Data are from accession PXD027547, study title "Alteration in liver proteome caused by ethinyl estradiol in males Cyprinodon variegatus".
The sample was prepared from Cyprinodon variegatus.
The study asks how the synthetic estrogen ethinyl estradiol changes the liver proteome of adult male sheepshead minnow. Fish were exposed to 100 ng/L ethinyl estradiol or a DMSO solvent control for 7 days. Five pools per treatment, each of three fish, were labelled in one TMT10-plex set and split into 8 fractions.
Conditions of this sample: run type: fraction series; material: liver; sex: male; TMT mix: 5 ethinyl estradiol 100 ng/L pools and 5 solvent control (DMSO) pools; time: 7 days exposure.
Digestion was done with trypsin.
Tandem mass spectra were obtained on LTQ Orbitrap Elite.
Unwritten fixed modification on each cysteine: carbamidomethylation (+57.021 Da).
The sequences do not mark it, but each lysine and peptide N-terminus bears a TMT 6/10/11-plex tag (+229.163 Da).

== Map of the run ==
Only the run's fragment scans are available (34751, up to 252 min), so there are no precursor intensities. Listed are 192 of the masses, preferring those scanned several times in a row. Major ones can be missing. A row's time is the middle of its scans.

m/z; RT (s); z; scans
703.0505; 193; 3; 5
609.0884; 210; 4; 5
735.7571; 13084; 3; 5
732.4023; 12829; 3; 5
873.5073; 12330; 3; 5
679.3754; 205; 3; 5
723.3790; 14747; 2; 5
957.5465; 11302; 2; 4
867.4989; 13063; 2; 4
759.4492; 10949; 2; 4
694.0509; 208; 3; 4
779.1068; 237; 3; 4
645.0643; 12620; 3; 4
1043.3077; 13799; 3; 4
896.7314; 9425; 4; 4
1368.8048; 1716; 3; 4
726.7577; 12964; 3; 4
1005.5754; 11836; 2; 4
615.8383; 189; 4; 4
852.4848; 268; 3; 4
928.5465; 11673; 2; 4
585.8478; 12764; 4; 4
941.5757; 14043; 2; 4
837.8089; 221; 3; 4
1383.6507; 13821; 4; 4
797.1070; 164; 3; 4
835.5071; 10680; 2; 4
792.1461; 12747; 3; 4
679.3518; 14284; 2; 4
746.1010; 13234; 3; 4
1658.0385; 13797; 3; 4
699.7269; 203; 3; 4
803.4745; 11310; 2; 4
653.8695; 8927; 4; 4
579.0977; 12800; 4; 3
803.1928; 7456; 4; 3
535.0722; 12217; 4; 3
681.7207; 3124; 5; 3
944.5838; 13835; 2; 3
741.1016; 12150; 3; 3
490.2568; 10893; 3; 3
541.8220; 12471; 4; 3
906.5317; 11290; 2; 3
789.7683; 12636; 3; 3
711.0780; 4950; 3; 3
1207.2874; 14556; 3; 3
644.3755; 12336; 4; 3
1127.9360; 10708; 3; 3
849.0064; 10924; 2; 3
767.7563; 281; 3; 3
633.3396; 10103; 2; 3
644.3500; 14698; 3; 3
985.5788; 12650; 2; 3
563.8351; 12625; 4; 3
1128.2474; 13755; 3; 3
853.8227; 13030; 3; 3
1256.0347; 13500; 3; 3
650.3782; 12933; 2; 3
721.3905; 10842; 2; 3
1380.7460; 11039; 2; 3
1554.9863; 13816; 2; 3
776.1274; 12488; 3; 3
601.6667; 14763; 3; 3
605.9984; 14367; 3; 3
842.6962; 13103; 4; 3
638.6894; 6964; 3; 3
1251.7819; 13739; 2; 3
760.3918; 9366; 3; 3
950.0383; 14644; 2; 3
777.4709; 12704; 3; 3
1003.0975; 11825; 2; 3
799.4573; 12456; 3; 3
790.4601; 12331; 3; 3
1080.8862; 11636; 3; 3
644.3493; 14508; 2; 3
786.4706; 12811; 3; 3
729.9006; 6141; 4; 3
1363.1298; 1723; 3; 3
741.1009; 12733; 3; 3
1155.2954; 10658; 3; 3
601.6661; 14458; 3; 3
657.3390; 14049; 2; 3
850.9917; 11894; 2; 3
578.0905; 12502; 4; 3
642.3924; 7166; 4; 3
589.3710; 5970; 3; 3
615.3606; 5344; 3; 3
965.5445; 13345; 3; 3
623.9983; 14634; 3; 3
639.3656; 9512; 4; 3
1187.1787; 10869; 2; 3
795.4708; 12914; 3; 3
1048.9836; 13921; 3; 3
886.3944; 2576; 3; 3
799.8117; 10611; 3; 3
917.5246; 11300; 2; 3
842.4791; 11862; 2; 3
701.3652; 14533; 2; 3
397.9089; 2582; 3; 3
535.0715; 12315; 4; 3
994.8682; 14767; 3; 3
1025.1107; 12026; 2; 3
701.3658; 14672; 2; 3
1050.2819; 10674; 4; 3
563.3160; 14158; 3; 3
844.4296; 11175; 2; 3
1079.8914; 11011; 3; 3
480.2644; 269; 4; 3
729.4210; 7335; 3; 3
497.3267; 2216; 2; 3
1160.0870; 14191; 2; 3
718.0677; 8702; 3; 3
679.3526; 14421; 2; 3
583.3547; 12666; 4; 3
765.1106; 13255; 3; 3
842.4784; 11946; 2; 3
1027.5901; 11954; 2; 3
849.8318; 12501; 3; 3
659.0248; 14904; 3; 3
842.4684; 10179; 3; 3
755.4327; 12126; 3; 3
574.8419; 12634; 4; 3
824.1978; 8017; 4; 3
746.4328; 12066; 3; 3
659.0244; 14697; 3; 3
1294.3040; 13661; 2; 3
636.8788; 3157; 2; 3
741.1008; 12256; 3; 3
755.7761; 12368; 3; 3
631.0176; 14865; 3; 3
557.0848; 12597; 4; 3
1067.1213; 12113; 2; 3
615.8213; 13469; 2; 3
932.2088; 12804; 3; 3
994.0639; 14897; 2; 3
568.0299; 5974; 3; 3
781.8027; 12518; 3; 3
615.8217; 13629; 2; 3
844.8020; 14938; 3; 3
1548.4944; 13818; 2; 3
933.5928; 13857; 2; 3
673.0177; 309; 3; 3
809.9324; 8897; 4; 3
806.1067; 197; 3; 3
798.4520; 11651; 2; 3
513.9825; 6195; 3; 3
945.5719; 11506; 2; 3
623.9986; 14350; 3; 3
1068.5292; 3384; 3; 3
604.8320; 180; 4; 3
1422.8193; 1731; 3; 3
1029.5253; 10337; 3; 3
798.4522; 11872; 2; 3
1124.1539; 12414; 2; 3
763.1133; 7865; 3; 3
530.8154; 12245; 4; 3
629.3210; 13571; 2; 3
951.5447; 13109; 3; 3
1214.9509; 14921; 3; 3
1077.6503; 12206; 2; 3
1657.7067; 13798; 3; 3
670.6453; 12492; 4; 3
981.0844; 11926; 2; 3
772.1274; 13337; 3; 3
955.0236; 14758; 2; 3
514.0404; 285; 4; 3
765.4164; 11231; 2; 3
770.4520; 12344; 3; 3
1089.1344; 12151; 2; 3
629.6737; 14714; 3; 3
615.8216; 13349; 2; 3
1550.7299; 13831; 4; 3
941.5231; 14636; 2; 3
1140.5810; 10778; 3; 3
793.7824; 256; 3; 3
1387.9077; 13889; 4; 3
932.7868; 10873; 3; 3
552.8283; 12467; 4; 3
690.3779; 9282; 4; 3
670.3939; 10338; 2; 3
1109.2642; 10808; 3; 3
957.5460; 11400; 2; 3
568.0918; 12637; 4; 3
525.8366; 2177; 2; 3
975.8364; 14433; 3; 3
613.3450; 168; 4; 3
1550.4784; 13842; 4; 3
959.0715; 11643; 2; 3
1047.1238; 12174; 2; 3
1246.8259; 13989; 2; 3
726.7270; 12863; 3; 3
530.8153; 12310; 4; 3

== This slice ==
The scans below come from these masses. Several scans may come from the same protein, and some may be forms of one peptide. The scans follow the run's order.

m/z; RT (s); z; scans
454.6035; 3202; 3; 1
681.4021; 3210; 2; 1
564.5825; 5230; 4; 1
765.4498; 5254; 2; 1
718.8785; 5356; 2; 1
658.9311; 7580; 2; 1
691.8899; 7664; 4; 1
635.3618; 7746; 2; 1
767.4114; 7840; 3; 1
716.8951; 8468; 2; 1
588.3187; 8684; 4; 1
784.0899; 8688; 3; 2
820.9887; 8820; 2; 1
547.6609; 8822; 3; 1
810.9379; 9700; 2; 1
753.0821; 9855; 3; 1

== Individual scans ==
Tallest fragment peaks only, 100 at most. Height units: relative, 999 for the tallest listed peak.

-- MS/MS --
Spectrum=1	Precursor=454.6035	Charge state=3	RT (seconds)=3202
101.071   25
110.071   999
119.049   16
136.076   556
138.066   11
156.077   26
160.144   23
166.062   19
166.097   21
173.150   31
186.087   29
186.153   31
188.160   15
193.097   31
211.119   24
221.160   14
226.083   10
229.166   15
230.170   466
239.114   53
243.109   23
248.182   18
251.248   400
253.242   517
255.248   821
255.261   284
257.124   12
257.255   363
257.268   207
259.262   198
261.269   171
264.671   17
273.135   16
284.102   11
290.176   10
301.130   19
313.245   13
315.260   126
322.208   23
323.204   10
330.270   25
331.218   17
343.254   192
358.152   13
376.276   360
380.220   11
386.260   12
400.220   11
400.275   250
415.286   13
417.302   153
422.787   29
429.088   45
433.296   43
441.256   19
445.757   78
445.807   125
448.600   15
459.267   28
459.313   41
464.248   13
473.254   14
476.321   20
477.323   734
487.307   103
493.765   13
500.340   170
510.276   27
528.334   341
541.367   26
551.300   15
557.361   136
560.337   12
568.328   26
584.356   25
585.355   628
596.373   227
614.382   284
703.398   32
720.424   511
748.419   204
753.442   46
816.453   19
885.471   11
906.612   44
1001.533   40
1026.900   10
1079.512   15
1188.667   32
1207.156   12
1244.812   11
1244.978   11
Matches:
1. IGQGYHTK: very high, 99%
Protein: Large ribosomal subunit protein uL3 (A0A3Q2GKK8)
Annotated peaks: 101.071 = Imm-Q, 110.071 = Imm-H, 136.076 = Imm-Y, 186.087 = int(GQ), 211.119 = int(HT-CO), 230.170 = intact tag, 239.114 = int(HT), 243.109 = int(GQG), 273.135 = int(YH-CO), 301.130 = int(YH), 315.260 = a1, 343.254 = b1, 358.152 = int(GYH), 376.276 = y1, 380.220 = y4-H2O^2, 400.275 = b2, 448.600 = precursor-H2O^3, 459.313 = y2-H2O, 473.254 = y6-NH3^2, 477.323 = y2, 493.765 = b7^2, 500.340 = a3, 510.276 = y7^2, 528.334 = b3, 557.361 = a4, 568.328 = b4-NH3, 585.355 = b4, 596.373 = y3-H2O, 614.382 = y3, 720.424 = a5, 748.419 = b5, 816.453 = y5-H2O, 885.471 = b6, 1001.533 = y7-H2O

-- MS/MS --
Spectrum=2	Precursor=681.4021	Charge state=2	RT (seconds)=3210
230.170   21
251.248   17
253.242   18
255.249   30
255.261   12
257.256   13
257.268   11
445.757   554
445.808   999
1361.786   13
Matches:
1. IGQGYHTK: low, 60%
Protein: Large ribosomal subunit protein uL3 (A0A3Q2GKK8), if the peptide is right
Annotated peaks: 230.170 = intact tag, 1361.786 = precursor

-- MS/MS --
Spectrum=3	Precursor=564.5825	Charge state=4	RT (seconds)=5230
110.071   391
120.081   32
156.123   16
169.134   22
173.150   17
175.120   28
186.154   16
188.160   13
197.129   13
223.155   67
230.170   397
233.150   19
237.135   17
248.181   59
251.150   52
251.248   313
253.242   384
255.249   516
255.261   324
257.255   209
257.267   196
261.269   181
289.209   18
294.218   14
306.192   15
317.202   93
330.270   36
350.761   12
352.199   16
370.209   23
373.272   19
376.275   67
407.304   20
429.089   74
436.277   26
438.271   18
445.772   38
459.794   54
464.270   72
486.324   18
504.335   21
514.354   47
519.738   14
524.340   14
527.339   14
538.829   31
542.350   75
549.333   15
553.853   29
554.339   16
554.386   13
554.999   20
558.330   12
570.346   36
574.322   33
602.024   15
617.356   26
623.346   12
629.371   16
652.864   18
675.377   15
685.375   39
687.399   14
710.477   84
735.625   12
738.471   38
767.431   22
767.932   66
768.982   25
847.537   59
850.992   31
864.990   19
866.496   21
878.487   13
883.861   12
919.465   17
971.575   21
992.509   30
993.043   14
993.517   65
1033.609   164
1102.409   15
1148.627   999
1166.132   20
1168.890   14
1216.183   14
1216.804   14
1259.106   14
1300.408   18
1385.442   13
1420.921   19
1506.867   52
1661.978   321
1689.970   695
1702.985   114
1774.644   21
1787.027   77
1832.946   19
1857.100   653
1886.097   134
Matches:
1. SFPKDDPSKPVHLT: very high, 99%
Protein: Large ribosomal subunit protein uL3 (A0A3Q2GKK8)
Annotated peaks: 110.071 = Imm-H, 120.081 = Imm-F, 230.170 = intact tag, 233.150 = y2, 289.209 = a1, 317.202 = b1, 352.199 = y3-H2O, 370.209 = y3, 436.277 = a2, 459.794 = b4^2, 464.270 = b2, 524.340 = int(PSK-H2O), 542.350 = int(PSK), 554.339 = y8^2, 554.386 = int(KPV), 570.346 = int(PKD), 623.346 = b7^2, 629.371 = b11^3, 685.375 = int(PKDD), 738.471 = int(PSKPV), 1033.609 = b5, 1148.627 = b6, 1661.978 = a9, 1689.970 = b9, 1787.027 = b10, 1886.097 = b11

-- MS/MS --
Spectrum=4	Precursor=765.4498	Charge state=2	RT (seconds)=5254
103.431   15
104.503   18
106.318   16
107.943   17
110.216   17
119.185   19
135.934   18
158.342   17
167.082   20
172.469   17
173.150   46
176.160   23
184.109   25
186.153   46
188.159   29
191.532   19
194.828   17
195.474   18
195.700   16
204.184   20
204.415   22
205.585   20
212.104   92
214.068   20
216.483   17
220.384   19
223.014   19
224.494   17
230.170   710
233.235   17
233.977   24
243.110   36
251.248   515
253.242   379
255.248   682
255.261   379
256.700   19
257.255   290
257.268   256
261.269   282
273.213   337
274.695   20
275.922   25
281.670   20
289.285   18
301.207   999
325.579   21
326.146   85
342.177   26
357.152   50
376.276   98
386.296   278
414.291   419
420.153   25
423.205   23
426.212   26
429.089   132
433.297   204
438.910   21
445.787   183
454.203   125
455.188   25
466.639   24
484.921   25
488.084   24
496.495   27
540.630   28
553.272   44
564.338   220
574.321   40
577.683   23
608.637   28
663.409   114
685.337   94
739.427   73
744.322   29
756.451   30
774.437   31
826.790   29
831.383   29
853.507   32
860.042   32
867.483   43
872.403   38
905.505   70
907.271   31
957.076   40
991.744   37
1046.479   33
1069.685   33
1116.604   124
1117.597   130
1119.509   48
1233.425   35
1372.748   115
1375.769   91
Matches:
1. AIPNNQVMGK: very high, 99%
Protein: Endothelial differentiation-related factor 1 (A0A3Q2D9X5)
Annotated peaks: 230.170 = intact tag, 273.213 = a1, 301.207 = b1, 326.146 = int(PNN), 342.177 = int(NQV), 357.152 = int(NNQ), 376.276 = y1, 386.296 = a2, 414.291 = b2, 433.297 = y2, 454.203 = int(PNNQ), 553.272 = int(PNNQV), 564.338 = y3, 663.409 = y4, 739.427 = b5, 774.437 = y5-NH3, 867.483 = b6, 905.505 = y6, 1116.604 = y8

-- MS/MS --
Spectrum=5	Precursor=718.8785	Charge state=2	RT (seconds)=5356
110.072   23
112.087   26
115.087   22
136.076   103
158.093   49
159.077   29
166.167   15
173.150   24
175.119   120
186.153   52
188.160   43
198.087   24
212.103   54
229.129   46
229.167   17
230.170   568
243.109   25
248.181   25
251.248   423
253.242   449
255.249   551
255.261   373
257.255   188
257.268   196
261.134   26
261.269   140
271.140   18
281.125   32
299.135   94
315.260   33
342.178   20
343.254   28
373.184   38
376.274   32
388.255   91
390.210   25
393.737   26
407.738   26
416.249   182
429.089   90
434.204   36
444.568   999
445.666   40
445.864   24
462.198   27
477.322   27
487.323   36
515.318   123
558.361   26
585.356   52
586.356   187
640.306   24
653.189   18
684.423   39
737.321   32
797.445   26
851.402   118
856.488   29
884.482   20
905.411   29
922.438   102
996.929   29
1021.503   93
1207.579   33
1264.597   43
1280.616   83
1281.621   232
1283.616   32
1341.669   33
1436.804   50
Matches:
1. WVAPNSYGSAR: very high, 99%
Protein: Reticulocalbin-3 (A0A3Q2E940)
Annotated peaks: 112.087 = Imm-R-NH3, 136.076 = Imm-Y, 158.093 = y1-NH3, 175.119 = y1, 229.129 = y2-NH3, 230.170 = intact tag, 281.125 = int(PNS-H2O), 299.135 = int(PNS), 373.184 = y4-NH3, 388.255 = a1, 390.210 = y4, 416.249 = b1, 462.198 = int(PNSY), 487.323 = a2, 515.318 = b2, 558.361 = a3, 586.356 = b3, 640.306 = y6, 737.321 = y7-NH3, 797.445 = b5, 851.402 = y8, 856.488 = a6, 884.482 = b6, 905.411 = y9-NH3, 922.438 = y9, 1021.503 = y10

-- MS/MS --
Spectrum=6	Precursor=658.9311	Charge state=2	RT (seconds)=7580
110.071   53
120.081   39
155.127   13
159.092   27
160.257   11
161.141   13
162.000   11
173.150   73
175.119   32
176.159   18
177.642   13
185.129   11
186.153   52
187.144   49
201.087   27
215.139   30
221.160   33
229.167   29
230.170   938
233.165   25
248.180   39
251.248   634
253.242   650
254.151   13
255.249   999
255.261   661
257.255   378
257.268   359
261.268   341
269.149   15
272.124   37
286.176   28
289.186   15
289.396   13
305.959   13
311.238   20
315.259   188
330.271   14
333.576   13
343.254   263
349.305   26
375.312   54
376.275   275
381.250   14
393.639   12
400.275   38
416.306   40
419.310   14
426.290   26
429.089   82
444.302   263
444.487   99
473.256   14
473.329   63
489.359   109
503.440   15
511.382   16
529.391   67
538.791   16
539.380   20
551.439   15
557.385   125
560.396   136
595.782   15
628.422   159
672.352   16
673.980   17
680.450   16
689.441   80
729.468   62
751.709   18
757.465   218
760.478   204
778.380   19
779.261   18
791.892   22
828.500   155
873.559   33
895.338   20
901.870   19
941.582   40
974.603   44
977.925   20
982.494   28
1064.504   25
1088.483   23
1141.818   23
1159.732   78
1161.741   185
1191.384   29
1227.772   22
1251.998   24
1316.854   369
Matches:
1. LTIAEALK: very high, 99%
Protein: NADH dehydrogenase [ubiquinone] 1 alpha subcomplex assembly factor 4 (A0A3Q2DTF5)
Annotated peaks: 230.170 = intact tag, 272.124 = int(AEA), 286.176 = int(TIA), 315.259 = a1, 343.254 = b1, 376.275 = y1, 416.306 = a2, 426.290 = b2-H2O, 444.302 = b2, 489.359 = y2, 529.391 = a3, 539.380 = b3-H2O, 557.385 = b3, 560.396 = y3, 628.422 = b4, 689.441 = y4, 729.468 = a5, 757.465 = b5, 760.478 = y5, 828.500 = b6, 873.559 = y6, 941.582 = b7, 974.603 = y7, 1316.854 = precursor

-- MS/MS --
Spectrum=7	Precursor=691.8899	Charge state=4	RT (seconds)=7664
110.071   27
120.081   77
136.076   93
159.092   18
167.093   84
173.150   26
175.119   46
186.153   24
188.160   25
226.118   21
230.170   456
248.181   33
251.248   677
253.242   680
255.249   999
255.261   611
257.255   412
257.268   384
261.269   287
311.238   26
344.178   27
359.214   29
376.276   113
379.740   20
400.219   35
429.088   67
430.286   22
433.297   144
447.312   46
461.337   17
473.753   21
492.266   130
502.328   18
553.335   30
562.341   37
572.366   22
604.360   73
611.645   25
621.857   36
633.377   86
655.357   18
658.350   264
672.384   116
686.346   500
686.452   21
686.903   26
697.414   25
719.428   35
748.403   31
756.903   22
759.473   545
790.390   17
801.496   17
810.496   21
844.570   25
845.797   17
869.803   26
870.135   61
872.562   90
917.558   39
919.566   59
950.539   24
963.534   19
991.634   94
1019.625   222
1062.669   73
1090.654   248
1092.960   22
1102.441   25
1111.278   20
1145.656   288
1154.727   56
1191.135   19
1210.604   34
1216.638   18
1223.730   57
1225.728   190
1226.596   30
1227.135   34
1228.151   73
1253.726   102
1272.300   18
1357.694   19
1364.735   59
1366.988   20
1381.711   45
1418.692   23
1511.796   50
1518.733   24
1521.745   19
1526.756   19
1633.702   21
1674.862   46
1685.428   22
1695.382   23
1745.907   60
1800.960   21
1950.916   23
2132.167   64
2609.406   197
Matches:
1. GKDIFAYFSGDKDAEGK: very high, 99%
Protein: Thioredoxin domain-containing protein 17 (A0A3Q2EDQ0)
Annotated peaks: 120.081 = Imm-F, 136.076 = Imm-Y, 230.170 = intact tag, 376.276 = y1, 433.297 = y2, 553.335 = y6^2, 562.341 = y3, 633.377 = y4, 748.403 = y5, 759.473 = b3, 872.562 = b4, 991.634 = a5, 1019.625 = b5, 1062.669 = a6, 1090.654 = b6, 1225.728 = a7, 1253.726 = b7, 1364.735 = y9, 1511.796 = y10, 1674.862 = y11, 1745.907 = y12, 2132.167 = b13

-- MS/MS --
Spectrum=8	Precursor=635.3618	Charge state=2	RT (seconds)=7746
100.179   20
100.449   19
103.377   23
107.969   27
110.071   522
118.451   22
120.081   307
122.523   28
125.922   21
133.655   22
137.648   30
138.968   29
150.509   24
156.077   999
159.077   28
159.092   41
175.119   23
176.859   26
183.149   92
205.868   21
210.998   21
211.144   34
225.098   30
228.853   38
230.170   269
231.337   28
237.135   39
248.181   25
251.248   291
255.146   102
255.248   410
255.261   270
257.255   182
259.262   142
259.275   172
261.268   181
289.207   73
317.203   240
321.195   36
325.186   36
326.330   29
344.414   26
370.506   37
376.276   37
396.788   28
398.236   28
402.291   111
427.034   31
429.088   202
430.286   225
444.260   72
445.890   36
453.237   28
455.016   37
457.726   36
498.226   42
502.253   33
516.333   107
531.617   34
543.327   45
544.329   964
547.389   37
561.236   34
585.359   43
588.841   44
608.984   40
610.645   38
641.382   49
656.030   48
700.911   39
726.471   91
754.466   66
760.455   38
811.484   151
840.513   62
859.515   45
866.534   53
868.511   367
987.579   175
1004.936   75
Matches:
1. SINPLGGFVH: very high, 99%
Protein: Large ribosomal subunit protein uL3 (A0A3Q2GKK8)
Annotated peaks: 110.071 = Imm-H, 120.081 = Imm-F, 156.077 = y1, 183.149 = int(PL-CO), 211.144 = int(PL), 230.170 = intact tag, 237.135 = y2-H2O, 255.146 = y2, 289.207 = a1, 317.203 = b1, 325.186 = int(INP), 402.291 = a2, 430.286 = b2, 516.333 = a3, 544.329 = b3, 641.382 = b4, 726.471 = a5, 754.466 = b5, 811.484 = b6, 840.513 = a7, 868.511 = b7

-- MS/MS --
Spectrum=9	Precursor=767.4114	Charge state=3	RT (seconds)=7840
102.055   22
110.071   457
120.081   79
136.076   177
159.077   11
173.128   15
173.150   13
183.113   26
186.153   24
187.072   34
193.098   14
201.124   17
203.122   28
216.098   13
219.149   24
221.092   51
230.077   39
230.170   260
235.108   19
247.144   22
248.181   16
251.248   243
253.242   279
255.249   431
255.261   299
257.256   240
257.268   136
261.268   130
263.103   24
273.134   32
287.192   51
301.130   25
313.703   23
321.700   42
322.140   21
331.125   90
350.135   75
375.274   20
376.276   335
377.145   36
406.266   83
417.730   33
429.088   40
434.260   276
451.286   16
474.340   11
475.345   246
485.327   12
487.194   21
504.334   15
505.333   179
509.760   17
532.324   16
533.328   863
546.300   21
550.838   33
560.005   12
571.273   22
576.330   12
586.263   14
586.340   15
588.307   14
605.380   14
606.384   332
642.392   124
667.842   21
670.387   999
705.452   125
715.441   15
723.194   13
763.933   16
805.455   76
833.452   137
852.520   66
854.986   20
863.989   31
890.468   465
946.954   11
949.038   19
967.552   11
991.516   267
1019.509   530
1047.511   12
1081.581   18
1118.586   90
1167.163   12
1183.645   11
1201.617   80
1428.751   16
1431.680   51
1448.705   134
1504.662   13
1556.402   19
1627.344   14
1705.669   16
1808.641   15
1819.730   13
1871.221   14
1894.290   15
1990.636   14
Matches:
1. GFVHYGEVTNDFVMVK: very high, 99%
Protein: Large ribosomal subunit protein uL3 (A0A3Q2GKK8)
Annotated peaks: 102.055 = Imm-E, 110.071 = Imm-H, 120.081 = Imm-F, 136.076 = Imm-Y, 159.077 = int(GE-CO), 173.128 = int(VT-CO), 183.113 = int(VT-H2O), 187.072 = int(GE), 193.098 = int(YG-CO), 201.124 = int(VT), 216.098 = int(TN), 219.149 = int(FV-CO), 221.092 = int(YG), 230.077 = int(ND), 230.170 = intact tag, 235.108 = int(DF-CO), 247.144 = int(FV), 263.103 = int(DF), 273.134 = int(HY-CO), 287.192 = b1, 301.130 = int(HY), 331.125 = int(TND), 350.135 = int(YGE), 376.276 = y1, 377.145 = int(NDF), 406.266 = a2, 434.260 = b2, 475.345 = y2, 487.194 = int(HYGE), 505.333 = a3, 533.328 = b3, 606.384 = y3, 642.392 = a4, 670.387 = b4, 705.452 = y4, 805.455 = a5, 833.452 = b5, 852.520 = y5, 890.468 = b6, 967.552 = y6, 991.516 = a7, 1019.509 = b7, 1118.586 = b8, 1201.617 = b9-H2O, 1431.680 = b11-NH3, 1448.705 = b11

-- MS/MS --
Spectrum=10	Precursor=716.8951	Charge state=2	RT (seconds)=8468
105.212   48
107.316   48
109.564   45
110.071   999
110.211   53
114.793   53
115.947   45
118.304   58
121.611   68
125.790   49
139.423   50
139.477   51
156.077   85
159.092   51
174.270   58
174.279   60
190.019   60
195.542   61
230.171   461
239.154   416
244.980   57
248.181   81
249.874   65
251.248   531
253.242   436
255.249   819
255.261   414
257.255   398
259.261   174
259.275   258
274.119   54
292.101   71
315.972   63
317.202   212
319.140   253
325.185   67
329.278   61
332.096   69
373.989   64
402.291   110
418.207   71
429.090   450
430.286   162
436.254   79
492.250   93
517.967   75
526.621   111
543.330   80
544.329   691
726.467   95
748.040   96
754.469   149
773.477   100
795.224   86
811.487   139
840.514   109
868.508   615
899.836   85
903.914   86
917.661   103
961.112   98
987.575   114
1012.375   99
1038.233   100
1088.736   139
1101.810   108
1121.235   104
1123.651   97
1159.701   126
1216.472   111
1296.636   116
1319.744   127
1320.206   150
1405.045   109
Relative to scan 8, this peptide measures about 163.07 Da heavier. Shared peaks include scan 8's b1, b2, b3, b5, b6 and b7. Shifted by that mass: scan 8's y1 to 319.140 (y2 here), y2 to 418.207 (y3 here).
Matches:
1. SINPLGGFVHY: very high, 99%
Protein: Large ribosomal subunit protein uL3 (A0A3Q2GKK8)
Annotated peaks: 110.071 = Imm-H, 230.171 = intact tag, 317.202 = b1, 319.140 = y2, 325.185 = int(INP), 402.291 = a2, 418.207 = y3, 430.286 = b2, 544.329 = b3, 726.467 = a5, 754.469 = b5, 811.487 = b6, 840.514 = a7, 868.508 = b7

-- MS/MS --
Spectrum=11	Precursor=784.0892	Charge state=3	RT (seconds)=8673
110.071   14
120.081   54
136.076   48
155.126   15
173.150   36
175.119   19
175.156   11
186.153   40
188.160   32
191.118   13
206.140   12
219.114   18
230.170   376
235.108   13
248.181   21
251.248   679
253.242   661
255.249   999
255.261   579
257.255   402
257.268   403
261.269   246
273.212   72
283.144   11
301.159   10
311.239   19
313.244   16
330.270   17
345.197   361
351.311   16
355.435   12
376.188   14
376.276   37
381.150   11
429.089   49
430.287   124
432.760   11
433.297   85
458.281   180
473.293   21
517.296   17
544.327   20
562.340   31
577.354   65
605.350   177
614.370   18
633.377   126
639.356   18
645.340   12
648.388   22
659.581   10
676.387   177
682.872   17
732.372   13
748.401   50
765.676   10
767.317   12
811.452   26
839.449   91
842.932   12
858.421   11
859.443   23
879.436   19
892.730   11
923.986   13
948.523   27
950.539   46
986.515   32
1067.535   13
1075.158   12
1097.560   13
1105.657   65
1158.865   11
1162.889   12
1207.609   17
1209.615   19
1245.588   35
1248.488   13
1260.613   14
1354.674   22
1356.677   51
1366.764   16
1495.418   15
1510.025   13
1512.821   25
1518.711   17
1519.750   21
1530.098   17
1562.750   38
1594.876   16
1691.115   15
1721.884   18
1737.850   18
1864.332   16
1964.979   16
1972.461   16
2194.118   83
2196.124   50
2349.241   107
Relative to scan 7, this peptide measures about 414.28 Da lighter. Shared peaks include scan 7's y1, y2, y3, y4 and y5. Moved by the same mass: that scan's b3 to 345.197 (b1 here), b4 to 458.281 (b2 here), b5 to 605.350 (b3 here), b7 to 839.449 (b5 here).
Matches:
1. DIFAYFSGDKDAEGK: very high, 99%
Protein: Thioredoxin domain-containing protein 17 (A0A3Q2EDQ0)
Annotated peaks: 120.081 = Imm-F, 136.076 = Imm-Y, 230.170 = intact tag, 345.197 = b1, 376.276 = y1, 430.287 = a2, 433.297 = y2, 458.281 = b2, 544.327 = y3-H2O, 562.340 = y3, 577.354 = a3, 605.350 = b3, 633.377 = y4, 639.356 = y8^2, 645.340 = int(GDKD), 648.388 = a4, 676.387 = b4, 682.872 = y9^2, 748.401 = y5, 811.452 = a5, 839.449 = b5, 859.443 = b11^2, 986.515 = b6, 1105.657 = y6, 1245.588 = b9

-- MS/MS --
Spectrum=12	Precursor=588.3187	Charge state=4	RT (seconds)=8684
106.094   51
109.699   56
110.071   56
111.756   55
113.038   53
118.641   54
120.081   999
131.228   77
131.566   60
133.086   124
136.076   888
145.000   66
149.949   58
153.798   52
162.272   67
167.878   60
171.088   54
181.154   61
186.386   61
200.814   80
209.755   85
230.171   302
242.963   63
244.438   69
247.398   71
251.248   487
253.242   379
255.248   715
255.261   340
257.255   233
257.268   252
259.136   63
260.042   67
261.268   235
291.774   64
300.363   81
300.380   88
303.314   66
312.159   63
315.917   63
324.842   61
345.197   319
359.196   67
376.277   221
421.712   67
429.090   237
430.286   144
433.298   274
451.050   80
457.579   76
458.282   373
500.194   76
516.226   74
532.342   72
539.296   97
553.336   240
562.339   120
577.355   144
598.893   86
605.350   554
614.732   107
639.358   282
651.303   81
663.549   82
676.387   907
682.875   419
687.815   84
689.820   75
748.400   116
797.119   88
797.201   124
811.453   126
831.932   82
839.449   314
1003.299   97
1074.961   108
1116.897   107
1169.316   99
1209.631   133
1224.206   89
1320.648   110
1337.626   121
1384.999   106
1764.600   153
Same neutral mass as scan 11, in a different charge state and at about the same time. Recurring here: that scan's b4, b5, y1, y2, y3, y5, y8^2 and y9^2.
Matches:
1. DIFAYFSGDKDAEGK: very high, 99%
Protein: Thioredoxin domain-containing protein 17 (A0A3Q2EDQ0)
Annotated peaks: 120.081 = Imm-F, 136.076 = Imm-Y, 230.171 = intact tag, 345.197 = b1, 376.277 = y1, 430.286 = a2, 433.298 = y2, 458.282 = b2, 553.336 = y6^2, 562.339 = y3, 577.355 = a3, 605.350 = b3, 639.358 = y8^2, 676.387 = b4, 682.875 = y9^2, 748.400 = y5, 811.453 = a5, 839.449 = b5

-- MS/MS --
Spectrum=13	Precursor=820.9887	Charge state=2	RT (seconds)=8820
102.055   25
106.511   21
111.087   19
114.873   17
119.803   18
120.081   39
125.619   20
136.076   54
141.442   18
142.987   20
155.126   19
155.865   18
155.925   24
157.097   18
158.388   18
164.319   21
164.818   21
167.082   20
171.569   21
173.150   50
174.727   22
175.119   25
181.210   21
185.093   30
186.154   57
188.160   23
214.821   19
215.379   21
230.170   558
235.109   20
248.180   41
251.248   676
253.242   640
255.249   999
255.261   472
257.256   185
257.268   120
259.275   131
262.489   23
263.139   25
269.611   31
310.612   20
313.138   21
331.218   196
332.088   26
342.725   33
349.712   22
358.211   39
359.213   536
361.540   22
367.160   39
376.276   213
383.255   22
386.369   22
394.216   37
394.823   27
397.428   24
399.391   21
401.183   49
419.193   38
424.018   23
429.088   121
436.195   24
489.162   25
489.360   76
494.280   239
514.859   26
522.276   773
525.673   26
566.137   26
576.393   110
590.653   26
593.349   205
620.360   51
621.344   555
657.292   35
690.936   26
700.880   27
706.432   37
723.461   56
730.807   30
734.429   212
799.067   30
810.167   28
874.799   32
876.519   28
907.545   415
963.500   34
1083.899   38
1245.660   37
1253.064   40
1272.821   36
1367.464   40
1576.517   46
Matches:
1. EYVLPSFSIK: very high, 99%
Protein: Alpha-2-macroglobulin bait region domain-containing protein (A0A3Q2CHU6)
Annotated peaks: 102.055 = Imm-E, 120.081 = Imm-F, 136.076 = Imm-Y, 230.170 = intact tag, 331.218 = a1, 359.213 = b1, 376.276 = y1, 419.193 = int(PSFS), 489.360 = y2, 494.280 = a2, 522.276 = b2, 576.393 = y3, 593.349 = a3, 621.344 = b3, 706.432 = y4-NH3, 723.461 = y4, 734.429 = b4, 907.545 = y6

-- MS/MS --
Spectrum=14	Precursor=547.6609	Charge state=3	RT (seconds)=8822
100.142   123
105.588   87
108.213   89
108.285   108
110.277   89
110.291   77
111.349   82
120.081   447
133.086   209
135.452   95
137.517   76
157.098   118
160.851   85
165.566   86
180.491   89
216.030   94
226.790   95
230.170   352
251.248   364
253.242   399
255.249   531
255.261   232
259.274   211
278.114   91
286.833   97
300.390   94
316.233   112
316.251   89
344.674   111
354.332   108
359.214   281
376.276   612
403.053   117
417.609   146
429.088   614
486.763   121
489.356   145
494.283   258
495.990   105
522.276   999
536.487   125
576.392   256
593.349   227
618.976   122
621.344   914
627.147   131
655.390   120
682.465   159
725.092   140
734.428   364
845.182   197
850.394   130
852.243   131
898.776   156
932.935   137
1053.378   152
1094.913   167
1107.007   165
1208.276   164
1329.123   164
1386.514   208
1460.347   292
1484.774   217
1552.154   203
The same neutral mass as scan 13, at another charge and at about the same time. Shared peaks include scan 13's b1, b2, b3, b4, y1, y2 and y3.
Matches:
1. EYVLPSFSIK: very high, 99%
Protein: Alpha-2-macroglobulin bait region domain-containing protein (A0A3Q2CHU6)
Annotated peaks: 120.081 = Imm-F, 230.170 = intact tag, 359.214 = b1, 376.276 = y1, 489.356 = y2, 494.283 = a2, 522.276 = b2, 576.392 = y3, 593.349 = a3, 621.344 = b3, 734.428 = b4

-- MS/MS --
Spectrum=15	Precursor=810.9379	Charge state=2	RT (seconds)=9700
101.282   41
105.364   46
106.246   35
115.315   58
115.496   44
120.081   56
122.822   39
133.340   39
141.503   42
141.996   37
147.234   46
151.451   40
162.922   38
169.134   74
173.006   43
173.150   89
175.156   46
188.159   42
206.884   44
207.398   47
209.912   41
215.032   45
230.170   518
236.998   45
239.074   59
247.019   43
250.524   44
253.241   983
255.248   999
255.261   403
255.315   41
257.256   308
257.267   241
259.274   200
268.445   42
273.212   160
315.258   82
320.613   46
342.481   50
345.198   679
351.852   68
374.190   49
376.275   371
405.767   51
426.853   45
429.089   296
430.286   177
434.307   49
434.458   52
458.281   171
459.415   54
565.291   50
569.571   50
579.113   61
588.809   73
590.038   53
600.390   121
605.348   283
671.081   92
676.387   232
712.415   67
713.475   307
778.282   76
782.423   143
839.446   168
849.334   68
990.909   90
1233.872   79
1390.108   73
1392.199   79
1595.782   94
Against scan 12, the neutral mass is about 729.38 Da lighter. Recurring here: that scan's b1, b2, b3, b4, b5 and y1.
Matches:
1. DIFAYFSGDK: very high, 98%
Protein: Thioredoxin domain-containing protein 17 (A0A3Q2EDQ0)
Annotated peaks: 120.081 = Imm-F, 230.170 = intact tag, 345.198 = b1, 376.275 = y1, 430.286 = a2, 458.281 = b2, 605.348 = b3, 676.387 = b4, 782.423 = y5, 839.446 = b5

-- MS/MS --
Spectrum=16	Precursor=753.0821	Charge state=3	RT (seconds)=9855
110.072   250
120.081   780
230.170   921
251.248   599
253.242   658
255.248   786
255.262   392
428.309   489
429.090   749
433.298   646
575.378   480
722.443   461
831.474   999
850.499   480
Matches:
1. VVFFQSQDFVPSVDGK: high, 90%
Protein: Alpha-2-macroglobulin bait region domain-containing protein (A0A3Q2CHU6)
Annotated peaks: 120.081 = Imm-F, 230.170 = intact tag, 428.309 = b2, 433.298 = y2, 575.378 = b3, 722.443 = b4, 831.474 = y6, 850.499 = b5

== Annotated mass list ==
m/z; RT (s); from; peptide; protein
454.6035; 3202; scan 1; IGQGYHTK; Large ribosomal subunit protein uL3 (A0A3Q2GKK8)
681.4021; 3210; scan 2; IGQGYHTK (uncertain); Large ribosomal subunit protein uL3 (A0A3Q2GKK8), if the peptide is right
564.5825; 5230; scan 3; SFPKDDPSKPVHLT; Large ribosomal subunit protein uL3 (A0A3Q2GKK8)
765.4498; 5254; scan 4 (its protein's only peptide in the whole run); AIPNNQVMGK; Endothelial differentiation-related factor 1 (A0A3Q2D9X5) (rests on one peptide)
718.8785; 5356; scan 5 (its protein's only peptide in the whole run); WVAPNSYGSAR; Reticulocalbin-3 (A0A3Q2E940) (rests on one peptide)
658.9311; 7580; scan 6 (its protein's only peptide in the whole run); LTIAEALK; NADH dehydrogenase [ubiquinone] 1 alpha subcomplex assembly factor 4 (A0A3Q2DTF5) (rests on one peptide)
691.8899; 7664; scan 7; GKDIFAYFSGDKDAEGK; Thioredoxin domain-containing protein 17 (A0A3Q2EDQ0)
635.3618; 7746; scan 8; SINPLGGFVH; Large ribosomal subunit protein uL3 (A0A3Q2GKK8)
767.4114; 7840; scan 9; GFVHYGEVTNDFVMVK; Large ribosomal subunit protein uL3 (A0A3Q2GKK8)
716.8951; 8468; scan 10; SINPLGGFVHY; Large ribosomal subunit protein uL3 (A0A3Q2GKK8)
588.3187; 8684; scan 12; DIFAYFSGDKDAEGK; Thioredoxin domain-containing protein 17 (A0A3Q2EDQ0)
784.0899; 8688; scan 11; DIFAYFSGDKDAEGK; Thioredoxin domain-containing protein 17 (A0A3Q2EDQ0)
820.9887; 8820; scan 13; EYVLPSFSIK; Alpha-2-macroglobulin bait region domain-containing protein (A0A3Q2CHU6)
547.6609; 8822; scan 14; EYVLPSFSIK; Alpha-2-macroglobulin bait region domain-containing protein (A0A3Q2CHU6)
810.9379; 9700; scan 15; DIFAYFSGDK; Thioredoxin domain-containing protein 17 (A0A3Q2EDQ0)
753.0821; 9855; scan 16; VVFFQSQDFVPSVDGK; Alpha-2-macroglobulin bait region domain-containing protein (A0A3Q2CHU6)

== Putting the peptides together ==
- Scans 1, 3, 8, 9 and 10: 5 peptides of Large ribosomal subunit protein uL3 (A0A3Q2GKK8). These scans cover residues 31-44, 287-294 and 313-334 of its 403 residues. Scan 2 may belong here too.
- Scans 7, 11, 12 and 15: 3 peptides of Thioredoxin domain-containing protein 17 (A0A3Q2EDQ0). These scans cover residues 24-40 of its 123 residues.
- Scans 13, 14 and 16: 2 peptides of Alpha-2-macroglobulin bait region domain-containing protein (A0A3Q2CHU6). These scans cover residues 105-114 and 370-385 of its 1027 residues.